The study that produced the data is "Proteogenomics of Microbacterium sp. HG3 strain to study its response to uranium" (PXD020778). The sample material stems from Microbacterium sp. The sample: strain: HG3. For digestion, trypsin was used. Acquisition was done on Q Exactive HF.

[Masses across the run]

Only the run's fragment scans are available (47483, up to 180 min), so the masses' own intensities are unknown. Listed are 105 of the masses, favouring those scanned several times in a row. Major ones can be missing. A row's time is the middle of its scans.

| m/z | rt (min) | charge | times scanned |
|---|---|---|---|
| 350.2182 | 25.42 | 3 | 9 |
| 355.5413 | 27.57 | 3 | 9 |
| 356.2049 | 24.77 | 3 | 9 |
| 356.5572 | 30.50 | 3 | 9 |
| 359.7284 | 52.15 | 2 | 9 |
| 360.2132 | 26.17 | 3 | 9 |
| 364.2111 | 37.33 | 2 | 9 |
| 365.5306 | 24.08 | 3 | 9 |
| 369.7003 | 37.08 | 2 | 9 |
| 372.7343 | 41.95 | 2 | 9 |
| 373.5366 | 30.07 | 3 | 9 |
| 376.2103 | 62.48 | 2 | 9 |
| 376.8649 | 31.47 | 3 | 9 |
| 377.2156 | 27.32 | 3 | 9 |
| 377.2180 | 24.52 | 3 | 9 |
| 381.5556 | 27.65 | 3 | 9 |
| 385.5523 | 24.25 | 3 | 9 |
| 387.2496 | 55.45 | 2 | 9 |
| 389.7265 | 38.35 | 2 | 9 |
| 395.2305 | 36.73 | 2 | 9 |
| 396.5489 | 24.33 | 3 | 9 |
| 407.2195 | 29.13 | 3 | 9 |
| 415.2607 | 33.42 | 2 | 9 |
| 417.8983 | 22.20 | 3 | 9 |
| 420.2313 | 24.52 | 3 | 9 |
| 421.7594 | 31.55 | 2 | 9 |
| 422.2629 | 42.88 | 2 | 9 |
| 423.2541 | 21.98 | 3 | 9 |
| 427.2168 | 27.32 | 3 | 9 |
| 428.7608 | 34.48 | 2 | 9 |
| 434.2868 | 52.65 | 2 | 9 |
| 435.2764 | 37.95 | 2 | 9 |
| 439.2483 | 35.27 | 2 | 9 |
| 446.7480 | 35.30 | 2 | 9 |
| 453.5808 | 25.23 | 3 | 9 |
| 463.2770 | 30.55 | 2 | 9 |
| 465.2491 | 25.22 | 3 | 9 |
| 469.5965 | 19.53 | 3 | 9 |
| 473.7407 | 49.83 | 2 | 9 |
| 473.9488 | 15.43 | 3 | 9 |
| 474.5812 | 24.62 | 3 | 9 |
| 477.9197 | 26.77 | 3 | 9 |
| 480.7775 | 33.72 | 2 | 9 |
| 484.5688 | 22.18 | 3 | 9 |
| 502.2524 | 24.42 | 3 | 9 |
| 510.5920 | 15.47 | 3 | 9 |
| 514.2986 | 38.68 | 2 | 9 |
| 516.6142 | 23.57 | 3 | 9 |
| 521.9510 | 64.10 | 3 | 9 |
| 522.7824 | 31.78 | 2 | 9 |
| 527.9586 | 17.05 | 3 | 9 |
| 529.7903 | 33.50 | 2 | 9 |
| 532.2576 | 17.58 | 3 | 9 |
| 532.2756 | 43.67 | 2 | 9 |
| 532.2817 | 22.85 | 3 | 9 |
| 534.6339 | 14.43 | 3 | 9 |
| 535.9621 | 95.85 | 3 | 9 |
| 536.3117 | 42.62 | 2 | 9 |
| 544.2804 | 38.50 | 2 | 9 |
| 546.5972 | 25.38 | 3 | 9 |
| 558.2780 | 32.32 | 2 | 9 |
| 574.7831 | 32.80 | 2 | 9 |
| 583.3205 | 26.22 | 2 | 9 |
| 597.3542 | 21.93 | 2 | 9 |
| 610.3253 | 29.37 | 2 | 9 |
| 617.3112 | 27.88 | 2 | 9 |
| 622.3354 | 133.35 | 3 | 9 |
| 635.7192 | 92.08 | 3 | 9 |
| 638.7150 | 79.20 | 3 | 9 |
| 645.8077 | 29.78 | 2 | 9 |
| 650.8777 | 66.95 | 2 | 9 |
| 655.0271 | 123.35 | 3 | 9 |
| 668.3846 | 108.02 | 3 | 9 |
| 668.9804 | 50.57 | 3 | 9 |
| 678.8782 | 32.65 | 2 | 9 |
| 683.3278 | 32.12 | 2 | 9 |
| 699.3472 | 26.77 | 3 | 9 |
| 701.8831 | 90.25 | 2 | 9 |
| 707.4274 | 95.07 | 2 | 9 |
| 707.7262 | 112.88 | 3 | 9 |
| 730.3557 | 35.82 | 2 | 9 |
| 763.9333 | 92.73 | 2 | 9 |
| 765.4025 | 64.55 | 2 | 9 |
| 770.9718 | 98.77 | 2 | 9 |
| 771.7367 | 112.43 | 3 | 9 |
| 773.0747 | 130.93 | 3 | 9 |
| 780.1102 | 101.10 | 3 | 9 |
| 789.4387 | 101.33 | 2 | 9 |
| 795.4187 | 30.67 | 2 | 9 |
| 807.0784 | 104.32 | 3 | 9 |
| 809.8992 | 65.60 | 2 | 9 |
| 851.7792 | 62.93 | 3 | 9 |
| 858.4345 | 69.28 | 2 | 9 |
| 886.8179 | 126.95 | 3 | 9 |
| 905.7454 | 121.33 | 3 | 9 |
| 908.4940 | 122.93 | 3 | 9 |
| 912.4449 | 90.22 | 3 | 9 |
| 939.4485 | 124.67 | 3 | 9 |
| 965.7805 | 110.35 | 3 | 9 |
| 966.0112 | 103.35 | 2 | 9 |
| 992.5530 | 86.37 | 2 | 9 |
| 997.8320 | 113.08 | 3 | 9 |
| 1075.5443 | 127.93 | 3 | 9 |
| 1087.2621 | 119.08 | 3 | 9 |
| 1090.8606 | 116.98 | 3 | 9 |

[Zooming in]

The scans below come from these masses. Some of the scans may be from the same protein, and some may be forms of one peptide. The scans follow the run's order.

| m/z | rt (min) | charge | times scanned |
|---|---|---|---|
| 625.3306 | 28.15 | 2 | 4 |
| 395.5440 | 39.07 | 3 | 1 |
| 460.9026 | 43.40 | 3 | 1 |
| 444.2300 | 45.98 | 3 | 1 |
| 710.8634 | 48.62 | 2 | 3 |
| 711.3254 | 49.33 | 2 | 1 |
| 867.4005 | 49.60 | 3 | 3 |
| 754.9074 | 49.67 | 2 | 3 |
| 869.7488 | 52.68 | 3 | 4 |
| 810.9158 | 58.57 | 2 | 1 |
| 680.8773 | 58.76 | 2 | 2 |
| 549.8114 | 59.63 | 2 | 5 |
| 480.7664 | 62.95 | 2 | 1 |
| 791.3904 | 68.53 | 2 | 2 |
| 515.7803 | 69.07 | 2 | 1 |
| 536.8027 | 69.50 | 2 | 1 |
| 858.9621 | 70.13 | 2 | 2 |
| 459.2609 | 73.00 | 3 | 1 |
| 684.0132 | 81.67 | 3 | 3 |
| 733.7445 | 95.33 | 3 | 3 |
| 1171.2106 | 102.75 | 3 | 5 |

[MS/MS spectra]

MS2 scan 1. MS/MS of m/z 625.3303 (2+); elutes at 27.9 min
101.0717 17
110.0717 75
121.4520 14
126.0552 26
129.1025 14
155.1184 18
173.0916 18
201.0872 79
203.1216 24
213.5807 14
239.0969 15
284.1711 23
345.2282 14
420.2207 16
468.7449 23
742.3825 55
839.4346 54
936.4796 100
Peak labels: y3+ (345.2282); y7+ (742.3825); y8+ (839.4346); y8++ (420.2207); y9+ (936.4796); y9++ (468.7449); b2+ (201.0872); a2+ (173.0916)
Sequence: AEIPPPNADVAR 90%

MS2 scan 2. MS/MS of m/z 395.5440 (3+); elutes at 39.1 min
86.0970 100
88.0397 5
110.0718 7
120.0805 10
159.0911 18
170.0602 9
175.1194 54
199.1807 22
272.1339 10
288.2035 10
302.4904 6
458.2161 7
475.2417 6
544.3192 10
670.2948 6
Peak labels: y1+ (175.1194); y2+ (288.2035); b2+ (272.1339); b3+ (458.2161); b5+ (670.2948); a1+ (88.0397); imm(L/I) (86.0970); imm(W) (159.0911)
Sequence: DRWPDQVIR 99%
Source protein: ABC transporter permease (MLI01_02750, A0A4Y4B4H9, Microbacterium maritypicum)

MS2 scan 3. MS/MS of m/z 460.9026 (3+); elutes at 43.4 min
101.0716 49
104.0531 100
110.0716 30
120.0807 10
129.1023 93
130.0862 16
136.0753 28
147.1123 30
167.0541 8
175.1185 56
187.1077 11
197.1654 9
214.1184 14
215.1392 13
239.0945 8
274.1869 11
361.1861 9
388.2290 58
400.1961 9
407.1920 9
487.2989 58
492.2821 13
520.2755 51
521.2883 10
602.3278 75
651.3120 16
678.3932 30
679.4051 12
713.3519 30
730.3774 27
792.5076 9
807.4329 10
Peak labels: y1+ (175.1185); y2+ (274.1869); y3+ (388.2290); y4+ (487.2989); y5+ (602.3278); y6+ (730.3774); b3+ (407.1920); b4+ (520.2755); b5+ (651.3120); y6-NH3+ (713.3519); a4+ (492.2821); int(VN) (214.1184); imm(Q) (101.0716); imm(M) (104.0531); imm(Y) (136.0753)
Sequence: KYDLMQDVNVR 99%
Source protein: NAD(P)-dependent oxidoreductase (NMQ05_16205, A0ACD4B5H1, Microbacterium maritypicum)

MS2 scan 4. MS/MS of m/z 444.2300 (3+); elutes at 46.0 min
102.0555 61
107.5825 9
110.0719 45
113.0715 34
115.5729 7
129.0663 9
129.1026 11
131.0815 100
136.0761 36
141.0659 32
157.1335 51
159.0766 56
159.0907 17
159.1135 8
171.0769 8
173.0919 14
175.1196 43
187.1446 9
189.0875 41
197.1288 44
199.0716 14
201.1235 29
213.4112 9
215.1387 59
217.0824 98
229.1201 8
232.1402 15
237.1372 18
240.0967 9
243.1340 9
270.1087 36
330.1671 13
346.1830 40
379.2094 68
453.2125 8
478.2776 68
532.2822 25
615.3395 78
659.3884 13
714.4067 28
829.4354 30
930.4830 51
Peak labels: y1+ (175.1196); y2+ (232.1402); y3+ (379.2094); y4+ (478.2776); y5+ (615.3395); y6+ (714.4067); y7+ (829.4354); y8+ (930.4830); b2+ (159.0766); b2-H2O+ (141.0659); b3-H2O+ (270.1087); a2+ (131.0815); int(IT-CO) (187.1446); int(SE-CO) (189.0875); int(IT-H2O) (197.1288); int(SE-H2O) (199.0716); int(IT) (215.1387); int(SE) (217.0824); int(VH) (237.1372); int(EI) (243.1340); int(SEI) (330.1671); int(TDVH) (453.2125); imm(E) (102.0555); imm(H) (110.0719)
Sequence: ASEITDVHVFGR 99%

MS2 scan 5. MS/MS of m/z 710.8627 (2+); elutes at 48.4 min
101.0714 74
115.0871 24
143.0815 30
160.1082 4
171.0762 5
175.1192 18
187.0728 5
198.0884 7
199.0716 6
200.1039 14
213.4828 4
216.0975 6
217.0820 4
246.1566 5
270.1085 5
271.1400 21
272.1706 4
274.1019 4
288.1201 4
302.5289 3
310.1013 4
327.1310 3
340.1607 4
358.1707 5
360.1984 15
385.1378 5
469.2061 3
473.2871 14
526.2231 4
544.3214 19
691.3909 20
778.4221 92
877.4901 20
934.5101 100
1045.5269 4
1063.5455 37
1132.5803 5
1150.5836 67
Peak labels: y1+ (175.1192); y2+ (246.1566); y3+ (360.1984); y4+ (473.2871); y5+ (544.3214); y6+ (691.3909); y7+ (778.4221); y8+ (877.4901); y9+ (934.5101); y10+ (1063.5455); y11+ (1150.5836); b2+ (143.0815); b3+ (271.1400); b4+ (358.1707); y11-H2O+ (1132.5803); b4-H2O+ (340.1607); b5-H2O+ (469.2061); b6-H2O+ (526.2231); a2+ (115.0871); int(EG) (187.0728); int(QS-H2O) (198.0884); int(SE-H2O) (199.0716); int(AQ) (200.1039); int(QS) (216.0975); int(SE) (217.0820); int(SEG) (274.1019); imm(Q) (101.0714)
Sequence: AAQSEGVSFALNAR 99%

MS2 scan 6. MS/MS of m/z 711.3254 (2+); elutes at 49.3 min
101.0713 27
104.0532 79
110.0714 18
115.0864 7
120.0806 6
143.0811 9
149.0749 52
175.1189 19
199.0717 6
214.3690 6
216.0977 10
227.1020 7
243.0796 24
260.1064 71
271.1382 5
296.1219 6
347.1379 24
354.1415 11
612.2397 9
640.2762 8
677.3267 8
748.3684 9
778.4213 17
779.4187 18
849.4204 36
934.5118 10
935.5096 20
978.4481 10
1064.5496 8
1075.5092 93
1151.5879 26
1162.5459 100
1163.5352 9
Peak labels: y1+ (175.1189); y5+ (677.3267); y6+ (748.3684); y7+ (849.4204); y8+ (978.4481); y9+ (1075.5092); y10+ (1162.5459); b2+ (260.1064); b3+ (347.1379); b2-NH3+ (243.0796); int(QS) (216.0977); int(PE) (227.1020); imm(Q) (101.0713); imm(M) (104.0532)
Sequence: MQSPETAEEMLR 99%
Source protein: Ribosomal silencing factor RsfS (rsfS, A0AAD4A045, Microbacterium maritypicum)

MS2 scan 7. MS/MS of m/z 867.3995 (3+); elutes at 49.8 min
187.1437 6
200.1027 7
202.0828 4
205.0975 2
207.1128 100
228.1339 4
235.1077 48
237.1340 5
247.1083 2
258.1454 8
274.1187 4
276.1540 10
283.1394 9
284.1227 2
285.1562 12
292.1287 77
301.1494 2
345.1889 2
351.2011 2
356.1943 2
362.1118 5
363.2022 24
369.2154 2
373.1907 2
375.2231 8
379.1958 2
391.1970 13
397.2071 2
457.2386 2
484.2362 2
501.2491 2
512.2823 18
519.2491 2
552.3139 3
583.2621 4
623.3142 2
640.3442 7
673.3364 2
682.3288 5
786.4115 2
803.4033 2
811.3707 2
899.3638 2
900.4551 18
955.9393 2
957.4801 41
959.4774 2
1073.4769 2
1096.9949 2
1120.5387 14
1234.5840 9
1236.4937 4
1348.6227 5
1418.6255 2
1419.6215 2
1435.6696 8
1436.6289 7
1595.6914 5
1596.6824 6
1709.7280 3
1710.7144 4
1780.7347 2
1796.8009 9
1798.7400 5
Peak labels: y2+ (276.1540); y3+ (375.2231); y4+ (512.2823); y5+ (640.3442); y6+ (803.4033); y7+ (900.4551); y8+ (957.4801); y9+ (1120.5387); y10+ (1234.5840); y11+ (1348.6227); y12+ (1435.6696); y13+ (1595.6914); y14+ (1709.7280); b2+ (235.1077); b3+ (292.1287); b4+ (391.1970); b5+ (519.2491); y2-H2O+ (258.1454); y5-NH3+ (623.3142); y12-NH3+ (1418.6255); y19-NH3++ (1096.9949); b3-H2O+ (274.1187); b4-H2O+ (373.1907); b5-H2O+ (501.2491); b7-H2O+ (673.3364); b8-H2O+ (786.4115); a2+ (207.1128); a4+ (363.2022); int(QA) (200.1027); int(SN) (202.0828); int(FG) (205.0975); int(VQ) (228.1339); int(HV) (237.1340); int(QAT-H2O) (283.1394); int(GVQ) (285.1562); int(QAT) (301.1494); int(GVQA) (356.1943); int(SNC(+57.02)) (362.1118); y12-NH3+ iso1 (1419.6215); y13+ iso1 (1596.6824)
Sequence: SFGVQATISNC(+57.02)SNNYGPYQHVEK 99%
Source protein: a variant or close relative of dTDP-glucose 4,6-dehydratase (MLI01_17050, A0A4Y4B8R4, Microbacterium maritypicum)

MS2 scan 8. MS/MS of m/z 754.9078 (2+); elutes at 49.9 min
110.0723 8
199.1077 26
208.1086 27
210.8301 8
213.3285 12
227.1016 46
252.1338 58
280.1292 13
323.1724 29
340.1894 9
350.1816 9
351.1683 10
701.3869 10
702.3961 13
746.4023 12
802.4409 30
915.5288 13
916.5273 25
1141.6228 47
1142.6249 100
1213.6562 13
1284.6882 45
Peak labels: y7+ (701.3869); y8+ (802.4409); y9+ (915.5288); y11+ (1141.6228); b2-H2O+ (208.1086); b3-NH3+ (280.1292); b4-H2O+ (350.1816); b4-NH3+ (351.1683); precursor-NH3++ (746.4023); int(PEI) (340.1894)
Sequence: QPAAPEITGAEAVVR 90%

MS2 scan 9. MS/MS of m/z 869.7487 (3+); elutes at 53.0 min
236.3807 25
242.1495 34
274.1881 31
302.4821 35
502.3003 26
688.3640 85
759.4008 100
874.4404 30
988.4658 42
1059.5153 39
Peak labels: y2+ (274.1881); y4+ (502.3003); y6+ (688.3640); y7+ (759.4008); y8+ (874.4404); y9+ (988.4658); y10+ (1059.5153); b3+ (242.1495)
Sequence: GLATDGGEQRLEYSAANDAGEVEVR 90%

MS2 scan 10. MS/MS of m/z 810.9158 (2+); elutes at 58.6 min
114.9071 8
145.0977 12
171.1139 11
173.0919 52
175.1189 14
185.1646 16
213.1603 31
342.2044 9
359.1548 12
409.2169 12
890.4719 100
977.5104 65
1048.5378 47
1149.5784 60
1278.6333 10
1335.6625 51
Peak labels: y1+ (175.1189); y3+ (409.2169); y8+ (890.4719); y9+ (977.5104); y10+ (1048.5378); y11+ (1149.5784); y12+ (1278.6333); y13+ (1335.6625); b2+ (173.0919); a2+ (145.0977); int(LG) (171.1139); int(GETA) (359.1548)
Sequence: TALGETASPAALEAYR 99%
Source protein: ABC transporter permease (MLI01_02750, A0A4Y4B4H9, Microbacterium maritypicum)

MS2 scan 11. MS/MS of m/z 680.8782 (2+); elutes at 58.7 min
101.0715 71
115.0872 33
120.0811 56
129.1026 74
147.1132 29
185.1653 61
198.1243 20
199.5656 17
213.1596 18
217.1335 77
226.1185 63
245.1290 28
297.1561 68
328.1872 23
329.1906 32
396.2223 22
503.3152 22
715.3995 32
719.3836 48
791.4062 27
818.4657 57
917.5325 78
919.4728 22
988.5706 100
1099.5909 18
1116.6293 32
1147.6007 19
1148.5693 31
Peak labels: y1+ (147.1132); y5+ (503.3152); y8+ (818.4657); y9+ (917.5325); y10+ (988.5706); y11+ (1116.6293); b2+ (245.1290); y1-H2O+ (129.1026); a2+ (217.1335); int(PQ-CO) (198.1243); int(PQ) (226.1185); int(PQA) (297.1561); int(PQAV) (396.2223); imm(Q) (101.0715); imm(F) (120.0811)
Sequence: FPQAVVTDVASVK 99%

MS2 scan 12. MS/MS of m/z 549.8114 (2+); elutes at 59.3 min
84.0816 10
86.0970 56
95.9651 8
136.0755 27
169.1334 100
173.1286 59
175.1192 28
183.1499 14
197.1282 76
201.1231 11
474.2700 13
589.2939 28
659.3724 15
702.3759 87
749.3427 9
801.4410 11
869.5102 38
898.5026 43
Peak labels: y1+ (175.1192); y4+ (474.2700); y5+ (589.2939); y6+ (702.3759); y7+ (801.4410); y8+ (898.5026); b2+ (201.1231); a2+ (173.1286); int(PV-CO) (169.1334); int(PV) (197.1282); imm(L/I) (86.0970)
Sequence: SLPVIDEVAR 99%
Source protein: ABC transporter permease (MLI01_02750, A0A4Y4B4H9, Microbacterium maritypicum)

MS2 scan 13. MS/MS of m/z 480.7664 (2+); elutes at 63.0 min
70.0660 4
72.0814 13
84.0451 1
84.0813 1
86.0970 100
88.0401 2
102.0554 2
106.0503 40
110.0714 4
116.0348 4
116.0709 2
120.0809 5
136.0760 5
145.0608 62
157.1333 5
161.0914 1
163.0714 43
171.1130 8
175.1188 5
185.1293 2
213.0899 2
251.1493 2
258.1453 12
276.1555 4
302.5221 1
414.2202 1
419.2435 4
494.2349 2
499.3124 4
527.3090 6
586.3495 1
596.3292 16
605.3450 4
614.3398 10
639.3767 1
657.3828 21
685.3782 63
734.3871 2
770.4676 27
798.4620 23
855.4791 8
Peak labels: y1+ (106.0503); y2+ (163.0714); y3+ (276.1555); b3+ (414.2202); b4+ (527.3090); b5+ (614.3398); b6+ (685.3782); b7+ (798.4620); b8+ (855.4791); y1-H2O+ (88.0401); y2-H2O+ (145.0608); y3-H2O+ (258.1453); b5-H2O+ (596.3292); b8-H2O++ (419.2435); a4+ (499.3124); a5+ (586.3495); a6+ (657.3828); a7+ (770.4676); int(AL-CO) (157.1333); int(LG) (171.1130); int(AL) (185.1293); imm(L/I) (86.0970)
Sequence: RAWLSALGS 99%
Source protein: DUF349 domain-containing protein (PWF71_08000, A0AAJ6ARF9, Microbacterium maritypicum)

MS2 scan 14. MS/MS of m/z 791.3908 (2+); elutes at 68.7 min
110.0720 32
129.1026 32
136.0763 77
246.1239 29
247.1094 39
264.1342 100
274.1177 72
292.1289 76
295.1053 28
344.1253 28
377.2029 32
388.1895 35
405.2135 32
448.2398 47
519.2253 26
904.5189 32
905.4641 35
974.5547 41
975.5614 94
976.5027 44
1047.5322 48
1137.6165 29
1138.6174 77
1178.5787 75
Peak labels: y3+ (377.2029); y4+ (448.2398); y10+ (974.5547); y11+ (1137.6165); b4+ (344.1253); y1-H2O+ (129.1026); imm(Y) (136.0763)
Sequence: DGNGTYASALAIATEK 90%
Apparently also in the isolation window: QYIMAAGADLSDISK/2 at m/z 791.89, with b2+ (292.1289); b3+ (405.2135); y9+ (905.4641); y11+ (1047.5322); y12+ (1178.5787)

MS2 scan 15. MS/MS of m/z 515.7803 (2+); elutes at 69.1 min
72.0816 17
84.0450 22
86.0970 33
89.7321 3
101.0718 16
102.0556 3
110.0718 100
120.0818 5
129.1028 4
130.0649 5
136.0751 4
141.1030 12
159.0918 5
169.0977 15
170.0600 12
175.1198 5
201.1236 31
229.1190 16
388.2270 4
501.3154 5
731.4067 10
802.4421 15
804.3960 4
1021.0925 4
Peak labels: y1+ (175.1198); y4+ (388.2270); y5+ (501.3154); y7+ (731.4067); y8+ (802.4421); b2+ (229.1190); a2+ (201.1236); imm(V) (72.0816); imm(E-H2O) (84.0450); imm(L/I) (86.0970); imm(E) (102.0556)
Sequence: DLATELGVGR 99%
Source protein: GntR family transcriptional regulator (PWF71_13095, A0AAJ5SKL9, Microbacterium maritypicum)

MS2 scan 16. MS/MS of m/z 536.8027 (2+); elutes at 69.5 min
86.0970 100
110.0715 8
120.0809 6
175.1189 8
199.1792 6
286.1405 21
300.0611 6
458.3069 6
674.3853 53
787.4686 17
Peak labels: y1+ (175.1189); y4+ (458.3069); y6+ (674.3853); y7+ (787.4686); b3+ (286.1405); imm(L/I) (86.0970)
Sequence: GDLLSEAVLR 90%

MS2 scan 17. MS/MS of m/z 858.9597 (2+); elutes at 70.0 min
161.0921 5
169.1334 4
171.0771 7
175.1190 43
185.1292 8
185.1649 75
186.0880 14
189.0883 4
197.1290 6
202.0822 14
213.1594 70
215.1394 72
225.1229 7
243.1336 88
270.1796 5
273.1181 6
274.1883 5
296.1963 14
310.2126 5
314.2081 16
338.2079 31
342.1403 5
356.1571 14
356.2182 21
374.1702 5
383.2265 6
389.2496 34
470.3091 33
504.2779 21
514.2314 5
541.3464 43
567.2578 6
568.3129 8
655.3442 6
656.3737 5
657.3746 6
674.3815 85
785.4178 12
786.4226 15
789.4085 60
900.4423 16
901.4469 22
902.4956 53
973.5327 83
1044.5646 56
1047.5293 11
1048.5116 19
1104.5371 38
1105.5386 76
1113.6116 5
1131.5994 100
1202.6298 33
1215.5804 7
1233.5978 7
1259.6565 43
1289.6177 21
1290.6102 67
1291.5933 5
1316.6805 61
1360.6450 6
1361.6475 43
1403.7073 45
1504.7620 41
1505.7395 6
Peak labels: y1+ (175.1190); y3+ (389.2496); y4+ (504.2779); y6+ (674.3815); y7+ (789.4085); y8+ (902.4956); y9+ (973.5327); y10+ (1044.5646); y11+ (1131.5994); y12+ (1202.6298); y13+ (1259.6565); y14+ (1316.6805); y15+ (1403.7073); y16+ (1504.7620); b2+ (213.1594); b3+ (314.2081); y6-H2O+ (656.3737); b3-H2O+ (296.1963); b4-H2O+ (383.2265); b7-H2O+ (568.3129); b8-H2O+ (655.3442); a2+ (185.1649); int(TS-CO) (161.0921); int(TS-H2O) (171.0771); int(AI) (185.1292); int(GGA) (186.0880); int(TS) (189.0883); int(LT-H2O) (197.1290); int(SGG) (202.0822); int(LT) (215.1394); int(SGGA) (273.1181)
Sequence: VLTSGGASAAIDGIDTLR 99%
Apparently also in the isolation window: ELLAGQGFDEDAPVVR/2 at m/z 858.43, with b2+ (243.1336); y2+ (274.1883); b3+ (356.2182); y4+ (470.3091); y5+ (541.3464); y7+ (785.4178); y8+ (900.4423); y10+ (1104.5371); y12+ (1289.6177); y13+ (1360.6450)

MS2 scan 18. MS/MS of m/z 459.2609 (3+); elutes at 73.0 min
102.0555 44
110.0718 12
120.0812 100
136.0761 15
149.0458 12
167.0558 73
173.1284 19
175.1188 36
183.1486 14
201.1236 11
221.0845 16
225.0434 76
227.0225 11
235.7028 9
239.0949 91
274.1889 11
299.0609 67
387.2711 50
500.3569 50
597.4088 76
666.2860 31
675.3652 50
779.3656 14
Peak labels: y1+ (175.1188); y2+ (274.1889); y3+ (387.2711); y4+ (500.3569); y5+ (597.4088); b6+ (666.2860); b7+ (779.3656); a1+ (102.0555); imm(H) (110.0718)
Sequence: EDHGLNLPLLVR 99%
Source protein: ABC transporter permease (MLI01_02750, A0A4Y4B4H9, Microbacterium maritypicum)

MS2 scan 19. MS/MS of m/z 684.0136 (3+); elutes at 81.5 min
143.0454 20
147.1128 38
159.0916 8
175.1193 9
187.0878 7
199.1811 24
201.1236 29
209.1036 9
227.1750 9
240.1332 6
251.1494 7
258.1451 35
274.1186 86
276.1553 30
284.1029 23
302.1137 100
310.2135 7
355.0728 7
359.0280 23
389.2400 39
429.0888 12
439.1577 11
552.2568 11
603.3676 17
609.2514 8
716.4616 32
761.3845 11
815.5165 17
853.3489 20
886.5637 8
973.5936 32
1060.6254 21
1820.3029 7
Peak labels: y1+ (147.1128); y2+ (276.1553); y3+ (389.2400); y5+ (603.3676); y6+ (716.4616); y7+ (815.5165); y8+ (886.5637); y9+ (973.5936); y10+ (1060.6254); b2+ (302.1137); b4+ (552.2568); b7+ (853.3489); y2-H2O+ (258.1451); b2-H2O+ (284.1029); b11-H2O++ (609.2514); a2+ (274.1186); int(IL-CO) (199.1811); int(HA) (209.1036); int(IL) (227.1750); int(IH) (251.1494); int(HADD) (439.1577); imm(W) (159.0916)
Sequence: DWIHADDHSSAVLTILEK 99%
Source protein: a variant or close relative of dTDP-glucose 4,6-dehydratase (MLI01_17050, A0A4Y4B8R4, Microbacterium maritypicum)

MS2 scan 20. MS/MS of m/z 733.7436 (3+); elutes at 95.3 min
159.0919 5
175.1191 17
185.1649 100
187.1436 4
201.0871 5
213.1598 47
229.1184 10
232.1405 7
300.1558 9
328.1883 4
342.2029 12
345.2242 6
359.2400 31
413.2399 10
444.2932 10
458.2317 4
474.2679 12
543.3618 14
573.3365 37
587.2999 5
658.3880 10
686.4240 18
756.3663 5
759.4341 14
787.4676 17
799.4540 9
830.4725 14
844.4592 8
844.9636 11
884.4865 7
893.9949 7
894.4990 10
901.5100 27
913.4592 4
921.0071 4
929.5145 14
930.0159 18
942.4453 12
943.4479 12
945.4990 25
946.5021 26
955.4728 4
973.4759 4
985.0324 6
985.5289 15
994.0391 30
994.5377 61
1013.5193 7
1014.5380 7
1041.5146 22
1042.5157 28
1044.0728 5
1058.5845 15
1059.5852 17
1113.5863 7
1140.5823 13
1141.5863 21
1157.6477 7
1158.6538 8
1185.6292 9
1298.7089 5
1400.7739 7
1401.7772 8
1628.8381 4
Peak labels: y1+ (175.1191); y3+ (359.2400); y4+ (474.2679); y5+ (573.3365); y6+ (686.4240); y7+ (787.4676); y8+ (901.5100); y13+ (1400.7739); y15++ (844.4592); y16++ (893.9949); y17++ (929.5145); y18++ (994.0391); b2+ (213.1598); b3+ (342.2029); b4+ (413.2399); b7+ (799.4540); b11+ (1185.6292); b12+ (1298.7089); y8-NH3+ (884.4865); y18-H2O++ (985.0324); y18-NH3++ (985.5289); a2+ (185.1649); int(EA) (201.0871); int(VE) (229.1184); int(VEA) (300.1558); int(IVD) (328.1883); y15++ iso1 (844.9636); y16++ iso1 (894.4990); y17++ iso1 (930.0159); y18++ iso1 (994.5377); y13+ iso1 (1401.7772)
Sequence: LVEAVMRPSTTLNTIVDALR 99%
Apparently also in the isolation window: AGEVQRDWVVIDATDVVLGR/3 at m/z 733.39, with y2+ (232.1405); y3+ (345.2242); y4+ (444.2932); y5+ (543.3618); y6+ (658.3880); b7+ (756.3663); y7+ (759.4341); y8+ (830.4725); b8+ (942.4453); y9+ (945.4990); b9+ (1041.5146); y10+ (1058.5845); b10+ (1140.5823); y11+ (1157.6477)

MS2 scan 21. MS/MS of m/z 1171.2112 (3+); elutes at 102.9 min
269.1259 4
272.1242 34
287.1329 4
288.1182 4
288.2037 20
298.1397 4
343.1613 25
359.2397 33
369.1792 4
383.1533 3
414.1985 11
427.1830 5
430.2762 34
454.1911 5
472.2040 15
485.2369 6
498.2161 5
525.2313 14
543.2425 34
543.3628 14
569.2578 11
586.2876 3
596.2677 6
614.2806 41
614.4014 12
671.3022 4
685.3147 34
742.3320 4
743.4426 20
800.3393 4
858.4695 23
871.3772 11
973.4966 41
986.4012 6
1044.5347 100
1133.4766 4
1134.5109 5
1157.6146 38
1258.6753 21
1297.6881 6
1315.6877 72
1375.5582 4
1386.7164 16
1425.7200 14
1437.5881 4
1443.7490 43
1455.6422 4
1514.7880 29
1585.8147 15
Peak labels: y2+ (288.2037); y3+ (359.2397); y4+ (430.2762); y5+ (543.3628); y6+ (614.4014); y7+ (743.4426); y8+ (858.4695); y9+ (973.4966); y10+ (1044.5347); y11+ (1157.6146); y12+ (1258.6753); y13+ (1315.6877); y14+ (1386.7164); y15+ (1443.7490); y16+ (1514.7880); y17+ (1585.8147); b3+ (272.1242); b4+ (343.1613); b5+ (472.2040); b6+ (543.2425); b7+ (614.2806); b8+ (685.3147); b9+ (742.3320); b10+ (871.3772); b11+ (986.4012); b12+ (1133.4766); b15+ (1375.5582); y13-H2O+ (1297.6881); y15-H2O+ (1425.7200); b5-H2O+ (454.1911); b6-H2O+ (525.2313); b7-H2O+ (596.2677); a7+ (586.2876); int(GAGT) (287.1329); int(SEA) (288.1182)
Sequence: AAEAEAAAGEDFGGQSFTSEAAGAGTLADDEALAALR 99%

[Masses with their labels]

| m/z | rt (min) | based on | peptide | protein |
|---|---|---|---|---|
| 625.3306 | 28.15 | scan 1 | AEIPPPNADVAR | - |
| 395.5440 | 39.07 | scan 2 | DRWPDQVIR | ABC transporter permease (A0A4Y4B4H9) |
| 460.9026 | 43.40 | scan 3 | KYDLMQDVNVR | NAD(P)-dependent oxidoreductase (A0ACD4B5H1) |
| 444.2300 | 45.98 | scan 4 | ASEITDVHVFGR | - |
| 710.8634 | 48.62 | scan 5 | AAQSEGVSFALNAR | - |
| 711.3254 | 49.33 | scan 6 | MQSPETAEEMLR | rsfS |
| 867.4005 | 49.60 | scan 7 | SFGVQATISNC(+57.02)SNNYGPYQHVEK | a variant or close relative of dTDP-glucose 4,6-dehydratase (A0A4Y4B8R4) |
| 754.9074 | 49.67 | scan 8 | QPAAPEITGAEAVVR | - |
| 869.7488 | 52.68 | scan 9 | GLATDGGEQRLEYSAANDAGEVEVR | - |
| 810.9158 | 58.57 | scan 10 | TALGETASPAALEAYR | ABC transporter permease (A0A4Y4B4H9) |
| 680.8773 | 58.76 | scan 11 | FPQAVVTDVASVK | - |
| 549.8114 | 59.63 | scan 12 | SLPVIDEVAR | ABC transporter permease (A0A4Y4B4H9) |
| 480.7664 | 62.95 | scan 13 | RAWLSALGS | DUF349 domain-containing protein (A0AAJ6ARF9) |
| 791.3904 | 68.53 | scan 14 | DGNGTYASALAIATEK | - |
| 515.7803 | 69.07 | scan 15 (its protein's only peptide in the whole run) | DLATELGVGR | GntR family transcriptional regulator (A0AAJ5SKL9) (rests on one peptide) |
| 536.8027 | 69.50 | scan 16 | GDLLSEAVLR | - |
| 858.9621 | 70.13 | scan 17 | VLTSGGASAAIDGIDTLR | - |
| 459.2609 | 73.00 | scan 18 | EDHGLNLPLLVR | ABC transporter permease (A0A4Y4B4H9) |
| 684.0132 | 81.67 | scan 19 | DWIHADDHSSAVLTILEK | a variant or close relative of dTDP-glucose 4,6-dehydratase (A0A4Y4B8R4) |
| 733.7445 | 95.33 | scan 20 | LVEAVMRPSTTLNTIVDALR | - |
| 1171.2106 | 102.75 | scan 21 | AAEAEAAAGEDFGGQSFTSEAAGAGTLADDEALAALR | - |

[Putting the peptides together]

- Scans 2, 10, 12 and 18: 4 peptides of ABC transporter permease (MLI01_02750, A0A4Y4B4H9, Microbacterium maritypicum). These scans cover residues 40-67, 87-96 and 128-136 of its 318 residues.
- Scans 7 and 19: 2 peptides of dTDP-glucose 4,6-dehydratase (MLI01_17050, A0A4Y4B8R4, Microbacterium maritypicum) or of its close relatives.